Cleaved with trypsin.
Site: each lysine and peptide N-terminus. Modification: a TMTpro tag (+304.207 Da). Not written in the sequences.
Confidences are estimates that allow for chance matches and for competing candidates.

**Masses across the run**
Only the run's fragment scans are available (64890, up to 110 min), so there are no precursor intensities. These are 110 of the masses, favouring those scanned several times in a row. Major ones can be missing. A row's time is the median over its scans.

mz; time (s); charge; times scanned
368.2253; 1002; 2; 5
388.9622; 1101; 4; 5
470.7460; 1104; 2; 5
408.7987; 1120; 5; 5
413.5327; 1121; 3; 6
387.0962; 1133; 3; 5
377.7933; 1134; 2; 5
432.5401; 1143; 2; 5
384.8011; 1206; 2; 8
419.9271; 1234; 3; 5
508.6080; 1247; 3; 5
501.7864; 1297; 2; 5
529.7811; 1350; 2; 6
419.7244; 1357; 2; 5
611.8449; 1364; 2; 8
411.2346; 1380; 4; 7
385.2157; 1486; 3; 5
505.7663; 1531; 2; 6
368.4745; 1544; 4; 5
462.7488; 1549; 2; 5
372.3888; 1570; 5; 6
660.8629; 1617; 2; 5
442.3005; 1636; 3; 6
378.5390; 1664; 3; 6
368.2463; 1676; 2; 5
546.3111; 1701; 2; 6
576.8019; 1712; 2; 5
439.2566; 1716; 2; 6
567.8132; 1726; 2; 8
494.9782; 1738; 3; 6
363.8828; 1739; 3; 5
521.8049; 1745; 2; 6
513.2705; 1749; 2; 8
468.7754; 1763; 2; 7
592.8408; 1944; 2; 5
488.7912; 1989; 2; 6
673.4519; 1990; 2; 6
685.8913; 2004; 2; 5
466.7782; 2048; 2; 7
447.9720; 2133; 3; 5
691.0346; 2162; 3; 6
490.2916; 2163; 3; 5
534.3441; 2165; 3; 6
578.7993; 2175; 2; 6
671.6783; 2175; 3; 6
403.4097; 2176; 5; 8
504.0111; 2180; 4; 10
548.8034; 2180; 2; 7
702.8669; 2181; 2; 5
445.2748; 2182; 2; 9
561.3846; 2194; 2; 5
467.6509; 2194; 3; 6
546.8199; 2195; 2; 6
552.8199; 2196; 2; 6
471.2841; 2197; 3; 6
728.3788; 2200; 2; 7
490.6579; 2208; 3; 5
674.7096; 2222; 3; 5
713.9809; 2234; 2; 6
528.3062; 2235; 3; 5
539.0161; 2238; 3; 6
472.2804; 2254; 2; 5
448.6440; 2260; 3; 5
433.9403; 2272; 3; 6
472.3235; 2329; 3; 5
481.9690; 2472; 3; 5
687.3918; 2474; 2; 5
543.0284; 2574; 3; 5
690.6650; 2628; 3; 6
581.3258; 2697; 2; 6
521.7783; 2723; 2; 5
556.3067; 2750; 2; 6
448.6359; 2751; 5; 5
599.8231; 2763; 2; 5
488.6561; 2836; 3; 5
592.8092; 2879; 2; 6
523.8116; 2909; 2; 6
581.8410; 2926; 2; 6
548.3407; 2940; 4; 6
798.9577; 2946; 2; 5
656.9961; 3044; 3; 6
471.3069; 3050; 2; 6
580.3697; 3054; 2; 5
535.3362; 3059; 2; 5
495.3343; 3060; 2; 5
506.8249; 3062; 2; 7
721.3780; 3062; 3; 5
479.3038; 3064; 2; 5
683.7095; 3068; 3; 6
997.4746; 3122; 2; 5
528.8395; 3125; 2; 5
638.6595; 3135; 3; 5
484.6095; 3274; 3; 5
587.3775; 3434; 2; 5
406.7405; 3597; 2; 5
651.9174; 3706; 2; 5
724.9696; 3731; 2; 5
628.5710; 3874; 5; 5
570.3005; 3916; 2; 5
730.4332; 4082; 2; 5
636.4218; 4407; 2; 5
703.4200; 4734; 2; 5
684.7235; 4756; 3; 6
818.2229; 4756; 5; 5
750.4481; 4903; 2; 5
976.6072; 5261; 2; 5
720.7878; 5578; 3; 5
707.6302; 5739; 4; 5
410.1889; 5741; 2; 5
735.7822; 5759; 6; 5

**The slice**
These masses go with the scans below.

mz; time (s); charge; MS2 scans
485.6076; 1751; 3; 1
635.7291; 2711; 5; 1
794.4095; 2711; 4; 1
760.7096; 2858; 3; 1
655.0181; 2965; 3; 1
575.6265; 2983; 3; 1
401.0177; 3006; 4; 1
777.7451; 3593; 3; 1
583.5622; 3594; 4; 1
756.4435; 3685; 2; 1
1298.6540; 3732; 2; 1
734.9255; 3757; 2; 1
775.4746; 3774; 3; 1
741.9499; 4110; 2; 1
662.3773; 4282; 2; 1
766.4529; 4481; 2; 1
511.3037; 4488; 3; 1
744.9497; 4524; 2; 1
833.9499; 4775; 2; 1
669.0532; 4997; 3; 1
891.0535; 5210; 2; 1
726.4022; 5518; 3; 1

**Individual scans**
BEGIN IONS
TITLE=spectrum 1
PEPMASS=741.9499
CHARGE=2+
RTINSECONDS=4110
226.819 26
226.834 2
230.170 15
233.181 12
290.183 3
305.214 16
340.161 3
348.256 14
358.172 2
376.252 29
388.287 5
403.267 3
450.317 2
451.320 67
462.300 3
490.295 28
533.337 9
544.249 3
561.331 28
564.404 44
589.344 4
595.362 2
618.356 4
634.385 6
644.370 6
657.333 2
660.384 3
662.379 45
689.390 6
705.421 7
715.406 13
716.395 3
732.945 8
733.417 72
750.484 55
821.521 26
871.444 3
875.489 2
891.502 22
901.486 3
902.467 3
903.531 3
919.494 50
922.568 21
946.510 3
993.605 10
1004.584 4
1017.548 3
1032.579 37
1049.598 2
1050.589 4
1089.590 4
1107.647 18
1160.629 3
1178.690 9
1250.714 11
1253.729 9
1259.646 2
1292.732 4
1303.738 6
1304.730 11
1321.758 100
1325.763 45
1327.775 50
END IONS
Proposed sequence: ANATAWLK
Probability: 99%
Not ruled out: -
Fragment matches: 451.32: y(1) +K, 564.40: y(2) +L, 750.48: y(3) +W, 821.52: y(4) +A, 922.57: y(5) +T, 993.61: y(6) +A, 1107.65: y(7) +N, 376.25: b(1) +A, 490.30: b(2) +N, 561.33: b(3) +A, 662.38: b(4) +T, 733.42: b(5) +A, 919.49: b(6) +W, 1032.58: b(7) +L, 644.37: b(4)-18, 715.41: b(5)-18, 716.40: b(5)-17, 901.49: b(6)-18, 902.47: b(6)-17, 348.26: a(1), 462.30: a(2), 533.34: a(3), 634.39: a(4), 705.42: a(5), 891.50: a(6), 1004.58: a(7), 732.95: precursor-18^2, 358.17: int(NATA), 305.21: intact tag

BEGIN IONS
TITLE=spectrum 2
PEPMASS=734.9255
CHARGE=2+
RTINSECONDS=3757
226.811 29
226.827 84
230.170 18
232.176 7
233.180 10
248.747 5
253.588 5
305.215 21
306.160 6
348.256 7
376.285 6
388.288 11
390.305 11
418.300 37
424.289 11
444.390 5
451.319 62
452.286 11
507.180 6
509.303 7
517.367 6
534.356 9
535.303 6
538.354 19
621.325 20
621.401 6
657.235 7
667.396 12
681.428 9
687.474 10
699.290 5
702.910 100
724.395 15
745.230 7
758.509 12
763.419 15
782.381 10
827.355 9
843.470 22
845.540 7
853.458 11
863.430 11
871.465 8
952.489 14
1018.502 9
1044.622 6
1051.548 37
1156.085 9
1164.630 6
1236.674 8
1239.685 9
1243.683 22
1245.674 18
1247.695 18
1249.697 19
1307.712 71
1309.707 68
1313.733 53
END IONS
Proposed sequence: IVGLASTQGYR
Probability: 80%
Not ruled out: -
Fragment matches: 782.38: y(7), 952.49: y(9) +GL, 1051.55: y(10) +V, 418.30: b(1) +I, 517.37: b(2) +V, 687.47: b(4) +GL, 758.51: b(5) +A, 845.54: b(6) +S, 390.31: a(1), 305.22: intact tag

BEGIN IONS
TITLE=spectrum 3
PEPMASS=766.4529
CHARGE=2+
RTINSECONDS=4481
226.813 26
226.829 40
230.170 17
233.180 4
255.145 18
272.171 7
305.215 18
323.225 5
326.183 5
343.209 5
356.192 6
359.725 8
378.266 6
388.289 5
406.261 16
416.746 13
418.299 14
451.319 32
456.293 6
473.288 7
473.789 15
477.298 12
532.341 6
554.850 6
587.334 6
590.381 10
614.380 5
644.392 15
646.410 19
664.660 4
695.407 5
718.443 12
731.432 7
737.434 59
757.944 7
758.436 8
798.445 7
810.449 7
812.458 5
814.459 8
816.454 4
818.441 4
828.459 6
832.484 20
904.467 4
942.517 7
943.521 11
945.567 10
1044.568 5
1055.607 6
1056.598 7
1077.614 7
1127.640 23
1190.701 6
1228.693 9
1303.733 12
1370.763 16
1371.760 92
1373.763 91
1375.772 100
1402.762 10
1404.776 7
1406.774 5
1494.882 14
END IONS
Proposed sequence: TALQNIMLAPR
Probability: 99%
Not ruled out: -
Fragment matches: 272.17: y(2) +PR, 343.21: y(3) +A, 456.29: y(4) +L, 587.33: y(5) +M, 814.46: y(7) +NI, 942.52: y(8) +Q, 1055.61: y(9) +L, 406.26: b(1) +T, 477.30: b(2) +A, 590.38: b(3) +L, 718.44: b(4) +Q, 832.48: b(5) +N, 945.57: b(6) +I, 255.15: y(2)-17, 326.18: y(3)-17, 378.27: a(1), 757.94: precursor-17^2, 305.22: intact tag

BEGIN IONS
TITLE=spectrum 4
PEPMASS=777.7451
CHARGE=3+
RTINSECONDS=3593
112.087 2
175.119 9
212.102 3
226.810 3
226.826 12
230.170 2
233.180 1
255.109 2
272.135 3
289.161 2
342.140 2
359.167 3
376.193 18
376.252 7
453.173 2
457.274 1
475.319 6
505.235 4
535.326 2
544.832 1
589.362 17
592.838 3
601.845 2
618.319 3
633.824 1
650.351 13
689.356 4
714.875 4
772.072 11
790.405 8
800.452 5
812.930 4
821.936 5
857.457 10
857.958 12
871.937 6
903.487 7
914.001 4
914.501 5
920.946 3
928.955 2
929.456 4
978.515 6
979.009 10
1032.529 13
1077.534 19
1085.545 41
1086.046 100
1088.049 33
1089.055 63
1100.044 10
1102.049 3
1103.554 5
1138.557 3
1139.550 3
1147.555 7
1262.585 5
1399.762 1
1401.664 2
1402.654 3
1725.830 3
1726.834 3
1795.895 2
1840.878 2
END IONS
Proposed sequence: AVNPNIRDDELTAIESNR
Probability: 99%
Not ruled out: -
Fragment matches: 175.12: y(1) +R, 289.16: y(2) +N, 376.19: y(3) +S, 505.24: y(4) +E, 618.32: y(5) +I, 689.36: y(6) +A, 790.41: y(7) +T, 903.49: y(8) +L, 1032.53: y(9) +E, 1147.56: y(10) +D, 1262.59: y(11) +D, 871.94: y(15)^2, 928.96: y(16)^2 +N, 376.25: b(1) +A, 475.32: b(2) +V, 589.36: b(3) +N, 800.45: b(5) +PN, 535.33: b(7)^2 +IR, 592.84: b(8)^2 +D, 650.35: b(9)^2 +D, 714.88: b(10)^2 +E, 821.94: b(12)^2 +LT, 857.46: b(13)^2 +A, 914.00: b(14)^2 +I, 978.52: b(15)^2 +E, 272.14: y(2)-17, 359.17: y(3)-17, 1401.66: y(12)-17, 1725.83: y(15)-17, 812.93: b(12)-18^2, 772.07: precursor-17^3, 112.09: imm. R-17, 857.96: b(13)^2 M+1, 914.50: b(14)^2 M+1, 929.46: y(16)^2 M+1, 979.01: b(15)^2 M+1, 1726.83: y(15)-17 M+1

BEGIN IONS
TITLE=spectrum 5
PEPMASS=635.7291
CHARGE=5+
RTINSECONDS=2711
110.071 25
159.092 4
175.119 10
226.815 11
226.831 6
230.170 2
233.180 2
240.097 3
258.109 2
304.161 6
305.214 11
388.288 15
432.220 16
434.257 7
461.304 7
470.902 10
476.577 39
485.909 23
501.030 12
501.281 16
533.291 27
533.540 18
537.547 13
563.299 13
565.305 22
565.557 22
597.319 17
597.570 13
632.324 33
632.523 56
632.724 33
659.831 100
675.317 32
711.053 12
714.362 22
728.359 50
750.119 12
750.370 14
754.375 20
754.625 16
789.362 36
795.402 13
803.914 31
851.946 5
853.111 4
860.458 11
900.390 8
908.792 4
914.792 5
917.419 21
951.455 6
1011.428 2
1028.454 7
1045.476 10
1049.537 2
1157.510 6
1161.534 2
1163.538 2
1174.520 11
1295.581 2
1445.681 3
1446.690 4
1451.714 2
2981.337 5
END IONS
Proposed sequence: EELERENNHLKEQQNGWQER
Probability: 99%
Not ruled out: -
Fragment matches: 175.12: y(1) +R, 304.16: y(2) +E, 432.22: y(3) +Q, 675.32: y(5) +GW, 789.36: y(6) +N, 917.42: y(7) +Q, 1045.48: y(8) +Q, 1174.52: y(9) +E, 803.91: y(10)^2 +K, 860.46: y(11)^2 +L, 434.26: b(1) +E, 563.30: b(2) +E, 659.83: b(8)^2, 728.36: b(9)^2 +H, 485.91: b(9)^3, 853.11: b(16)^3, 900.39: y(7)-17, 1028.45: y(8)-17, 795.40: y(10)-17^2, 851.95: y(11)-17^2, 632.32: precursor-17^5, 240.10: int(EQ-18), 258.11: int(EQ), 110.07: imm. H, 159.09: imm. W, 305.21: intact tag, 632.52: precursor-17^5 M+1, 632.72: precursor-17^5 M+2

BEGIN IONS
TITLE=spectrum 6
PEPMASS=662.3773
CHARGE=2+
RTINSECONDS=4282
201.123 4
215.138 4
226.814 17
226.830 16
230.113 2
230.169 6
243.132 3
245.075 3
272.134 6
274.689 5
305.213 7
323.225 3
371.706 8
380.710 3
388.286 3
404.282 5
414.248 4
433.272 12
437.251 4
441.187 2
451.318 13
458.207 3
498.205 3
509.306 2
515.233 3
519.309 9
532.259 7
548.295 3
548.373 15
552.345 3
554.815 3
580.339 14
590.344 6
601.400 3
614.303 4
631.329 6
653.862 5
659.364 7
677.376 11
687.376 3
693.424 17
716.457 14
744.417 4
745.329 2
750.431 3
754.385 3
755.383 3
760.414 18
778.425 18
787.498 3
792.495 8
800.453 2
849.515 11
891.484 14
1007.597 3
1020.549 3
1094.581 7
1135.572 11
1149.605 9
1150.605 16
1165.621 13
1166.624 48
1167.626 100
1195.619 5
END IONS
Proposed sequence: QFIVGWNR
Probability: 99%
Not ruled out: -
Fragment matches: 532.26: y(4), 631.33: y(5) +V, 744.42: y(6) +I, 891.48: y(7) +F, 433.27: b(1) +Q, 580.34: b(2) +F, 693.42: b(3) +I, 792.50: b(4) +V, 849.52: b(5) +G, 272.13: y(2)-17, 515.23: y(4)-17, 614.30: y(5)-17, 552.35: a(2), 653.86: precursor-17^2, 305.21: intact tag

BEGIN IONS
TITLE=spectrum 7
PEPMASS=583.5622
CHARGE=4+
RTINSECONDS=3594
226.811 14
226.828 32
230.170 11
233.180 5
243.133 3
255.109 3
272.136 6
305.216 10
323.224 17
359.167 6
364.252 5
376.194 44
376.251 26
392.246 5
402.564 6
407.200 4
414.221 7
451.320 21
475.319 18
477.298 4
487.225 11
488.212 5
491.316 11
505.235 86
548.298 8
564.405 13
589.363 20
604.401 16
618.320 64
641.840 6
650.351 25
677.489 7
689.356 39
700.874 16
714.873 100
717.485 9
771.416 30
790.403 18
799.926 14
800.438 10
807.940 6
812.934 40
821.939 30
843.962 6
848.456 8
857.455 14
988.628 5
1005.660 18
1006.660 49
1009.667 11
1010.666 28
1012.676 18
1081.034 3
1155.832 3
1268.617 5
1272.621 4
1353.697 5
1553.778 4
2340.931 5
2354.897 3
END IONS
The same neutral mass as scan 4, in a different charge state and at about the same time. The peaks in common include that scan's b(10)^2, b(12)^2, b(13)^2, y(3), y(4), y(5), y(6) and y(7).
Proposed sequence: AVNPNIRDDELTAIESNR
Probability: 99%
Not ruled out: -
Fragment matches: 376.19: y(3) +SNR, 505.24: y(4) +E, 618.32: y(5) +I, 689.36: y(6) +A, 790.40: y(7) +T, 376.25: b(1) +A, 475.32: b(2) +V, 589.36: b(3) +N, 650.35: b(9)^2, 714.87: b(10)^2 +E, 771.42: b(11)^2 +L, 821.94: b(12)^2 +T, 857.46: b(13)^2 +A, 272.14: y(2)-17, 359.17: y(3)-17, 487.23: y(4)-18, 488.21: y(4)-17, 641.84: b(9)-17^2, 812.93: b(12)-18^2, 848.46: b(13)-18^2, 243.13: int(EL), 305.22: intact tag

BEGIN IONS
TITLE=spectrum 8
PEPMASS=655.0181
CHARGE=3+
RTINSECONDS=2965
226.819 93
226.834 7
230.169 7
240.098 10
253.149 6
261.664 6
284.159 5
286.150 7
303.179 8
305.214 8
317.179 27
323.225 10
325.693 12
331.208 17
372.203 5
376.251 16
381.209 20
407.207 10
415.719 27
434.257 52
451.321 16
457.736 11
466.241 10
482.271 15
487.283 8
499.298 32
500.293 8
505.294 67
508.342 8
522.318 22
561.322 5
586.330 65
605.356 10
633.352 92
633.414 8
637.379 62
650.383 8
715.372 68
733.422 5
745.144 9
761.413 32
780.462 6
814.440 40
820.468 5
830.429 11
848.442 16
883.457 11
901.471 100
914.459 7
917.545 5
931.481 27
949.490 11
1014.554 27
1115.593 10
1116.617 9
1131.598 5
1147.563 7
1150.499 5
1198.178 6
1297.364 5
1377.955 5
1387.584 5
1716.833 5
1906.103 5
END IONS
Proposed sequence: EAQQSTLSVESPVQR
Probability: 99%
Not ruled out: -
Fragment matches: 303.18: y(2) +QR, 499.30: y(4) +PV, 586.33: y(5) +S, 715.37: y(6) +E, 814.44: y(7) +V, 901.47: y(8) +S, 1014.55: y(9) +L, 434.26: b(1) +E, 505.29: b(2) +A, 633.35: b(3) +Q, 761.41: b(4) +Q, 848.44: b(5) +S, 949.49: b(6) +T, 286.15: y(2)-17, 482.27: y(4)-17, 883.46: y(8)-18, 487.28: b(2)-18, 830.43: b(5)-18, 931.48: b(6)-18, 1131.60: b(8)-18, 605.36: a(3), 284.16: int(SPV), 305.21: intact tag

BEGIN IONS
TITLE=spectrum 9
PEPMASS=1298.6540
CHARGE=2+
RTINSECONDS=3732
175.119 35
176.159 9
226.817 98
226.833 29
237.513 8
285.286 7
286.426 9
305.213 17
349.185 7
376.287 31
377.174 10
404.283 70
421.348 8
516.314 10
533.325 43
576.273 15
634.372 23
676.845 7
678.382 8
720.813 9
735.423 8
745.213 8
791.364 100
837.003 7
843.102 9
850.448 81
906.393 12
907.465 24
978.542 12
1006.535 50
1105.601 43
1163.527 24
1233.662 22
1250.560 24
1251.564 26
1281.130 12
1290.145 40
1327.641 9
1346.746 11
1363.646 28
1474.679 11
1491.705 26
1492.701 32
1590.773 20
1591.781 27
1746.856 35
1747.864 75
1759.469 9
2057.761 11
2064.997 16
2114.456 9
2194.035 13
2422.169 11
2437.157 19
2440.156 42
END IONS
Proposed sequence: VETTDGVVQLSGTVDSQAQSDR
Probability: 99%
Not ruled out: -
Fragment matches: 175.12: y(1) +R, 377.17: y(3) +SD, 576.27: y(5) +AQ, 791.36: y(7) +SQ, 906.39: y(8) +D, 1163.53: y(11) +GTV, 1250.56: y(12) +S, 1363.65: y(13) +L, 1491.71: y(14) +Q, 1590.77: y(15) +V, 1746.86: y(17) +GV, 404.28: b(1) +V, 533.33: b(2) +E, 634.37: b(3) +T, 735.42: b(4) +T, 850.45: b(5) +D, 907.47: b(6) +G, 1006.54: b(7) +V, 1105.60: b(8) +V, 1233.66: b(9) +Q, 1346.75: b(10) +L, 2422.17: b(21), 1474.68: y(14)-17, 376.29: a(1), 978.54: a(7), 1290.15: precursor-17^2, 305.21: intact tag, 1251.56: y(12) M+1, 1492.70: y(14) M+1, 1591.78: y(15) M+1

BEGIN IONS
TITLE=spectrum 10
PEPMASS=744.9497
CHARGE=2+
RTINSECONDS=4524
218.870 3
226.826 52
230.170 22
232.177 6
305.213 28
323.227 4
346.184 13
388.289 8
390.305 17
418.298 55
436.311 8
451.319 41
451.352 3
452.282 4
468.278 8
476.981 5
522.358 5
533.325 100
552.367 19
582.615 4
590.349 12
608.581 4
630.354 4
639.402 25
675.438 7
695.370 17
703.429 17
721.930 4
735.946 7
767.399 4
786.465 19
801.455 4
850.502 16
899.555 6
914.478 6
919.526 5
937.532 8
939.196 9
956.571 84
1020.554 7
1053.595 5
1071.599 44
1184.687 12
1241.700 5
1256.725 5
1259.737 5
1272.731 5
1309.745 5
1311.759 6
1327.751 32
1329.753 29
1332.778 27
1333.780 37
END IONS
Proposed sequence: LN(deam)GLFSTK
Probability: 99%
Not ruled out: -
Fragment matches: 451.32: y(1) +K, 552.37: y(2) +T, 639.40: y(3) +S, 786.47: y(4) +F, 899.56: y(5) +L, 956.57: y(6) +G, 1071.60: y(7) +N(deam), 418.30: b(1) +L, 533.33: b(2) +N(deam), 590.35: b(3) +G, 703.43: b(4) +L, 850.50: b(5) +F, 937.53: b(6) +S, 1053.60: y(7)-18, 919.53: b(6)-18, 1020.55: b(7)-18, 390.31: a(1), 675.44: a(4), 735.95: precursor-18^2, 305.21: intact tag

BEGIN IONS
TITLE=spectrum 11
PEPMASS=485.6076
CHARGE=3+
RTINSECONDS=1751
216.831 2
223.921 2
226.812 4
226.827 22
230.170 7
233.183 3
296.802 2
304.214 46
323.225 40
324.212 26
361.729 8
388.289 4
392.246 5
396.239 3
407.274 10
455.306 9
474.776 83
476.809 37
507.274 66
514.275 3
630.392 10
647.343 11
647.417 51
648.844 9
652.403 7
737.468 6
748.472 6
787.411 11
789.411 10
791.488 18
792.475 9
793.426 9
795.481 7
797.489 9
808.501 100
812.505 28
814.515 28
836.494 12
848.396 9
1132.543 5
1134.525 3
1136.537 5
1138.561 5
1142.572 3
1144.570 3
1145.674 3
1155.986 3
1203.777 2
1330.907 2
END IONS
Proposed sequence: SDPEDKR
Probability: 35%
Not ruled out: -
Fragment matches: 304.21: y(2)^2 +KR, 361.73: y(3)^2 +D, 474.78: y(5)^2 +PE, 392.25: b(1) +S, 507.27: b(2) +D, 848.40: b(5) +PED

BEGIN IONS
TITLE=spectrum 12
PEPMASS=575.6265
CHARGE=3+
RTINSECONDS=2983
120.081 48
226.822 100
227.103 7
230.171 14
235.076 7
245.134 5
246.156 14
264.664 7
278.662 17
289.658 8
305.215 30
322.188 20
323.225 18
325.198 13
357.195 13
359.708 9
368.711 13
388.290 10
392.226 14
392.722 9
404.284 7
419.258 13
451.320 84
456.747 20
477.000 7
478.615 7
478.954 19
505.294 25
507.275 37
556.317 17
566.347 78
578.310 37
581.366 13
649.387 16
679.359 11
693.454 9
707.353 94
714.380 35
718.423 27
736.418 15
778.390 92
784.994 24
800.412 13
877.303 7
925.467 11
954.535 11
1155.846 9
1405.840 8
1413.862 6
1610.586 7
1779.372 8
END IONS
Proposed sequence: SDAEAFSM(ox)DK
Probability: 99%
Not ruled out: -
Fragment matches: 451.32: y(1) +K, 566.35: y(2) +D, 357.20: y(3)^2 +M(ox), 800.41: y(4) +S, 507.28: b(2) +SD, 578.31: b(3) +A, 707.35: b(4) +E, 778.39: b(5) +A, 925.47: b(6) +F, 649.39: y(3)-64, 325.20: y(3)-64^2, 736.42: y(4)-64, 679.36: a(4), 235.08: int(SM(ox)), 120.08: imm. F, 305.22: intact tag

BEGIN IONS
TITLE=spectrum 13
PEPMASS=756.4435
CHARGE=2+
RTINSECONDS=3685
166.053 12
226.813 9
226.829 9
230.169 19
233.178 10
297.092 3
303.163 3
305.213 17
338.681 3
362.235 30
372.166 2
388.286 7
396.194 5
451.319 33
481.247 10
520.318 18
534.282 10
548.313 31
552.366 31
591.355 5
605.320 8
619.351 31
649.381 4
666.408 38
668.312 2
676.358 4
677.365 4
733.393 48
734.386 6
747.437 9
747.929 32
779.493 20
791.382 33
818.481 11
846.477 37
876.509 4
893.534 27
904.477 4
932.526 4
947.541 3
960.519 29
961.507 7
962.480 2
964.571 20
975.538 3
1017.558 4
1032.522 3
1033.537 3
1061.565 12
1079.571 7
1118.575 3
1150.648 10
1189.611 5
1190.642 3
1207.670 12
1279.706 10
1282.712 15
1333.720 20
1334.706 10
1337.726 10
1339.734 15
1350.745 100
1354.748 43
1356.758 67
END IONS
Proposed sequence: GWANLNTK
Probability: 99%
Not ruled out: -
Fragment matches: 451.32: y(1) +K, 552.37: y(2) +T, 666.41: y(3) +N, 779.49: y(4) +L, 893.53: y(5) +N, 964.57: y(6) +A, 1150.65: y(7) +W, 362.24: b(1) +G, 548.31: b(2) +W, 619.35: b(3) +A, 733.39: b(4) +N, 846.48: b(5) +L, 960.52: b(6) +N, 1061.57: b(7) +T, 649.38: y(3)-17, 876.51: y(5)-17, 947.54: y(6)-17, 520.32: a(2), 591.36: a(3), 818.48: a(5), 932.53: a(6), 747.44: precursor-18^2, 747.93: precursor-17^2, 372.17: int(WAN), 305.21: intact tag
Apparently also in the isolation window: NDAADLGAAGGMGGMGGM(ox)GGMM(ox) [z=3] - 166.05: y(1), 297.09: y(2), 534.28: b(2), 605.32: b(3), 676.36: b(4), 791.38: b(5), 1032.52: b(8)

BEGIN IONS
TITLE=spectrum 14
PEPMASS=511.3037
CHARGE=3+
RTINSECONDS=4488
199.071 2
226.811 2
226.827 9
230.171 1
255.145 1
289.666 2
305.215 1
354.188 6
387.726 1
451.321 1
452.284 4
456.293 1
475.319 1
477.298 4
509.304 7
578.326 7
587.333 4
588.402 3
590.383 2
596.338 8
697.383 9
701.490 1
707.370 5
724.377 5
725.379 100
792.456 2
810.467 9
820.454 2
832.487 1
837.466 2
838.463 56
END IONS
Same neutral mass as scan 3, at another charge and at about the same time. The peaks in common include scan 3's b(2), b(3), b(5), y(4) and y(5).
Proposed sequence: TALQNIMLAPR
Probability: 90%
Not ruled out: -
Fragment matches: 456.29: y(4), 587.33: y(5) +M, 477.30: b(2) +TA, 590.38: b(3) +L, 832.49: b(5) +QN, 255.15: y(2)-17, 305.22: intact tag

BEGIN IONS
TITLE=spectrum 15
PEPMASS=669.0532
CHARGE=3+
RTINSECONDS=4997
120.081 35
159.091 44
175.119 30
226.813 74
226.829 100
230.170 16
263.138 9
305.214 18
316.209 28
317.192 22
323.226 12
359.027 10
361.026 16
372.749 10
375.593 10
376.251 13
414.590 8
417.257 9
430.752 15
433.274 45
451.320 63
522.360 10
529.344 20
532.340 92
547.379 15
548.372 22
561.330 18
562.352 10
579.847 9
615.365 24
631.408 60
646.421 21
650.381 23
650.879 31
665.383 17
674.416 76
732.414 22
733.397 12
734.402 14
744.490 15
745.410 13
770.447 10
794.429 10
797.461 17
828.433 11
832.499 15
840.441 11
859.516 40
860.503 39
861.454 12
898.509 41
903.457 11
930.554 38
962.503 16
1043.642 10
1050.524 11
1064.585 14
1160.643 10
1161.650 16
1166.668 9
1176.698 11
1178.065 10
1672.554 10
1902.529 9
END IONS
Proposed sequence: QVVIDAITQGM(ox)LVAAR
Probability: 99%
Not ruled out: -
Fragment matches: 175.12: y(1) +R, 317.19: y(3) +AA, 529.34: y(5) +LV, 733.40: y(7) +GM(ox), 861.45: y(8) +Q, 962.50: y(9) +T, 433.27: b(1) +Q, 532.34: b(2) +V, 631.41: b(3) +V, 744.49: b(4) +I, 859.52: b(5) +D, 930.55: b(6) +A, 1043.64: b(7) +I, 797.46: y(8)-64, 898.51: y(9)-64, 305.21: intact tag

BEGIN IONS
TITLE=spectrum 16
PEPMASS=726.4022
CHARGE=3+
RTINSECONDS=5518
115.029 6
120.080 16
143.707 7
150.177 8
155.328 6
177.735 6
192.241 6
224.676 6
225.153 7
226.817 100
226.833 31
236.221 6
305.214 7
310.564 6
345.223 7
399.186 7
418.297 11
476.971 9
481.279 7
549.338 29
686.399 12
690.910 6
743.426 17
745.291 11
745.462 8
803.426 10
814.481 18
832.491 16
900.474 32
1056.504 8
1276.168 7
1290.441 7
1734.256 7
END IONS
Proposed sequence: IMPVSFANLPSELEGLR
Probability: 90%
Not ruled out: -
Fragment matches: 345.22: y(3) +GLR, 803.43: y(7), 900.47: y(8) +P, 418.30: b(1) +I, 549.34: b(2) +M, 745.46: b(4) +PV, 832.49: b(5) +S, 814.48: b(5)-18, 120.08: imm. F, 305.21: intact tag

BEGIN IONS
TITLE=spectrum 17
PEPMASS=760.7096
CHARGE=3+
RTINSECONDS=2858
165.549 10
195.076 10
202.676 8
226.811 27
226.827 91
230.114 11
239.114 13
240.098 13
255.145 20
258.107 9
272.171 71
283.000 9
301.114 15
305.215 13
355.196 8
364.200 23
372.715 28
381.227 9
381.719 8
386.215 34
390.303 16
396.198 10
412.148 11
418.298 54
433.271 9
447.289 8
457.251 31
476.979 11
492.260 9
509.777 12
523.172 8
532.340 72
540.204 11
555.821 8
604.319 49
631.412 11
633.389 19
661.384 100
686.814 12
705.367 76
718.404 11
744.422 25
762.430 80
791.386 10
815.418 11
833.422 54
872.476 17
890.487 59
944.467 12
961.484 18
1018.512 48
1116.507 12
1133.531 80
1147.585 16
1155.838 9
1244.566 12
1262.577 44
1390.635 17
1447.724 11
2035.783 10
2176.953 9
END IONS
Proposed sequence: LNETQQEN(deam)GQQTFANPR
Probability: 99%
Not ruled out: -
Fragment matches: 272.17: y(2) +PR, 386.22: y(3) +N, 457.25: y(4) +A, 604.32: y(5) +F, 705.37: y(6) +T, 833.42: y(7) +Q, 961.48: y(8) +Q, 1018.51: y(9) +G, 1133.53: y(10) +N(deam), 1262.58: y(11) +E, 1390.64: y(12) +Q, 418.30: b(1) +L, 532.34: b(2) +N, 661.38: b(3) +E, 762.43: b(4) +T, 890.49: b(5) +Q, 1147.59: b(7) +QE, 255.15: y(2)-17, 815.42: y(7)-18, 1116.51: y(10)-17, 1244.57: y(11)-18, 686.81: y(12)-18^2, 744.42: b(4)-18, 872.48: b(5)-18, 390.30: a(1), 633.39: a(3), 230.11: int(TQ), 240.10: int(QE-18), 258.11: int(QE), 301.11: int(N(deam)GQ), 305.22: intact tag

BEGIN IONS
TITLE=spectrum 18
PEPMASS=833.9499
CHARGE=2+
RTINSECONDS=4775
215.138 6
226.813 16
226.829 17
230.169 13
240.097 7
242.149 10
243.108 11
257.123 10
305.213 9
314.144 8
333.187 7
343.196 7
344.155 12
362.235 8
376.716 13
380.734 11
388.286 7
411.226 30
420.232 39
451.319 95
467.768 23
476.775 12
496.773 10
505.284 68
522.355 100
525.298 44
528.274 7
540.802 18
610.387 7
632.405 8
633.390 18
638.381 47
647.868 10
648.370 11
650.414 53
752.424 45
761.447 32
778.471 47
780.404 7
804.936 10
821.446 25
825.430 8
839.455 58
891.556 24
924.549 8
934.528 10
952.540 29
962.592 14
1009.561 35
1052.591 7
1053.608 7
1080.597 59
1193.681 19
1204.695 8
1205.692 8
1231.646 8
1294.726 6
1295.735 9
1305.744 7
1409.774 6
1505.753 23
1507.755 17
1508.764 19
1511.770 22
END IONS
Proposed sequence: MNVMLLAAGEGTR
Probability: 70%
Not ruled out: -
Fragment matches: 333.19: y(3) +GTR, 1231.65: y(12), 780.40: b(4), 1205.69: b(9), 825.43: precursor-17^2, 305.21: intact tag
Apparently also in the isolation window: GYINSLGALTGGQALQQAK [z=3] - 451.32: y(1), 522.36: y(2), 525.30: b(2), 638.38: b(3), 650.41: y(3), 752.42: b(4), 778.47: y(4), 839.46: b(5), 891.56: y(5), 952.54: b(6), 962.59: y(6), 1009.56: b(7), 1080.60: b(8), 1193.68: b(9), 1204.70: y(9), 1294.73: b(10), 1305.74: y(10)

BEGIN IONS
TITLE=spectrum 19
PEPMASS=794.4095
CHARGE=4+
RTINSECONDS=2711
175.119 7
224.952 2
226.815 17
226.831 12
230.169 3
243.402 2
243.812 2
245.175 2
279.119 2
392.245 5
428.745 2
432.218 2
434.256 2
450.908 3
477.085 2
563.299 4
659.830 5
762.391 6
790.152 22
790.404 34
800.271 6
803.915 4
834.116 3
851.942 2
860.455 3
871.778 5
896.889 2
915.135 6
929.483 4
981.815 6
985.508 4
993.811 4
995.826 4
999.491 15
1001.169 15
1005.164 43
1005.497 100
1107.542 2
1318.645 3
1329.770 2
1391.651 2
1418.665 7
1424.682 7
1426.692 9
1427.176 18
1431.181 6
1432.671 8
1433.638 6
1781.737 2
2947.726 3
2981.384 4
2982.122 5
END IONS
Same neutral mass as scan 5, at another charge and at about the same time. The peaks in common include scan 5's b(1), b(2), b(8)^2, y(1), y(3), y(10)^2 and y(11)^2.
Proposed sequence: EELERENNHLKEQQNGWQER
Probability: 90%
Not ruled out: -
Fragment matches: 175.12: y(1) +R, 432.22: y(3) +QE, 803.92: y(10)^2, 860.46: y(11)^2 +L, 1107.54: y(15)^2, 434.26: b(1) +E, 563.30: b(2) +E, 1318.65: b(8), 659.83: b(8)^2, 915.14: b(17)^3, 851.94: y(11)-17^2, 790.15: precursor-17^4, 790.40: precursor-17^4 M+1

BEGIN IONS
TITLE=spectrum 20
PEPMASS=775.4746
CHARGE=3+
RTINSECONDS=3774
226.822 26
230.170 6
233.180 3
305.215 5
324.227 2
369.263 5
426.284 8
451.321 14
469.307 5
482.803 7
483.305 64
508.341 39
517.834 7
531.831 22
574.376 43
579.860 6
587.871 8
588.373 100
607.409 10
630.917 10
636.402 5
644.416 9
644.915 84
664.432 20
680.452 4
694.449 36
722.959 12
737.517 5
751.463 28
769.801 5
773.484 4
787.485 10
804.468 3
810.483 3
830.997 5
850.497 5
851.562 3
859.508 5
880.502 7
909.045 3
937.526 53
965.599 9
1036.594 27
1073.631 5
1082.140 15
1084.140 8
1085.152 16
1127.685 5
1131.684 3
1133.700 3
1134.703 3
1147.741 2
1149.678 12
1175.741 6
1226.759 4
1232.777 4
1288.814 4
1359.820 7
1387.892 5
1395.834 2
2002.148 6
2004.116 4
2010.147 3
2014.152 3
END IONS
Proposed sequence: KNNPLLVGESGVGK
Probability: 99%
Not ruled out: -
Fragment matches: 451.32: y(1) +K, 508.34: y(2) +G, 607.41: y(3) +V, 664.43: y(4) +G, 751.46: y(5) +S, 880.50: y(6) +E, 937.53: y(7) +G, 1036.59: y(8) +V, 1149.68: y(9) +L, 1359.82: y(11) +PL, 737.52: b(1) +K, 369.26: b(1)^2, 851.56: b(2) +N, 426.28: b(2)^2, 965.60: b(3) +N, 483.31: b(3)^2, 531.83: b(4)^2 +P, 1175.74: b(5) +L, 588.37: b(5)^2, 1288.81: b(6) +L, 644.92: b(6)^2, 1387.89: b(7) +V, 694.45: b(7)^2, 722.96: b(8)^2 +G, 787.49: b(9)^2 +E, 831.00: b(10)^2 +S, 859.51: b(11)^2 +G, 909.05: b(12)^2 +V, 579.86: b(5)-17^2, 636.40: b(6)-17^2, 850.50: b(11)-18^2, 1147.74: a(5), 769.80: precursor-17^3, 324.23: int(PLL), 305.22: intact tag

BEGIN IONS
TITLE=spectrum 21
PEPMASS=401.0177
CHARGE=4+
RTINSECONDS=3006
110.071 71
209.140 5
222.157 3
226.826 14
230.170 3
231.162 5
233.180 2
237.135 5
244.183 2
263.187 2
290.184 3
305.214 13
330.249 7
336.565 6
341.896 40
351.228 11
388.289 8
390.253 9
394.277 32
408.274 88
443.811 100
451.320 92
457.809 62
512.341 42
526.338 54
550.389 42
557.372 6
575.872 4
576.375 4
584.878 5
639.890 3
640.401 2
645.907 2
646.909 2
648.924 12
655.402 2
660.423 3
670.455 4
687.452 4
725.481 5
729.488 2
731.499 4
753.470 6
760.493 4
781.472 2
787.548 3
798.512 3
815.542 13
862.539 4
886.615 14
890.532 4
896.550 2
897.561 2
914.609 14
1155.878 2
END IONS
Proposed sequence: RIIQVHVK
Probability: 99%
Not ruled out: -
Fragment matches: 451.32: y(1) +K, 550.39: y(2) +V, 687.45: y(3) +H, 231.16: b(1)^2 +R, 815.54: b(4) +IIQ, 408.27: b(4)^2, 914.61: b(5) +V, 457.81: b(5)^2, 526.34: b(6)^2 +H, 351.23: b(6)^3, 575.87: b(7)^2 +V, 557.37: b(2)-17, 670.46: b(3)-17, 798.51: b(4)-17, 787.55: a(4), 886.62: a(5), 209.14: int(VH-28), 237.14: int(VH), 110.07: imm. H, 305.21: intact tag, 576.38: b(7)^2 M+1

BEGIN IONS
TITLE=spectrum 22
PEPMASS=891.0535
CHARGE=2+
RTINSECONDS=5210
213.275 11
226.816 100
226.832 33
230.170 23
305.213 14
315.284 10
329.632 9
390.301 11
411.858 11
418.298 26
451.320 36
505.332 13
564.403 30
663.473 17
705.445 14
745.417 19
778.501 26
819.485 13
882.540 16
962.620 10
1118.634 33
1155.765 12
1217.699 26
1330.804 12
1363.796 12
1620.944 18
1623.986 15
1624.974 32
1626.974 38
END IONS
Proposed sequence: ISLSNAIDVLK
Probability: 99%
Not ruled out: -
Fragment matches: 451.32: y(1) +K, 564.40: y(2) +L, 663.47: y(3) +V, 778.50: y(4) +D, 962.62: y(6) +AI, 1363.80: y(10), 418.30: b(1) +I, 505.33: b(2) +S, 705.45: b(4) +LS, 819.49: b(5) +N, 1118.63: b(8) +AID, 1217.70: b(9) +V, 1330.80: b(10) +L, 390.30: a(1), 882.54: precursor-17^2, 305.21: intact tag

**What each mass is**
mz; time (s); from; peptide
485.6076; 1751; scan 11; SDPEDKR (only a guess)
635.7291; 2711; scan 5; EELERENNHLKEQQNGWQER
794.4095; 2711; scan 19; EELERENNHLKEQQNGWQER
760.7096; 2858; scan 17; LNETQQEN(deam)GQQTFANPR
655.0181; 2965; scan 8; EAQQSTLSVESPVQR
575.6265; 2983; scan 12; SDAEAFSM(ox)DK
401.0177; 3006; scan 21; RIIQVHVK
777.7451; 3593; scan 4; AVNPNIRDDELTAIESNR
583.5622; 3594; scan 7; AVNPNIRDDELTAIESNR
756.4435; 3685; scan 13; GWANLNTK
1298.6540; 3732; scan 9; VETTDGVVQLSGTVDSQAQSDR
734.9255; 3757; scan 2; IVGLASTQGYR (uncertain)
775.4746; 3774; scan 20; KNNPLLVGESGVGK
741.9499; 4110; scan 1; ANATAWLK
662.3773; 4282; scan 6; QFIVGWNR
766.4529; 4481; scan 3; TALQNIMLAPR
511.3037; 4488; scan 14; TALQNIMLAPR
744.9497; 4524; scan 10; LN(deam)GLFSTK
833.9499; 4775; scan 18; MNVMLLAAGEGTR (uncertain)
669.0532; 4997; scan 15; QVVIDAITQGM(ox)LVAAR
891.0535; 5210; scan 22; ISLSNAIDVLK
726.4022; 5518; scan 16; IMPVSFANLPSELEGLR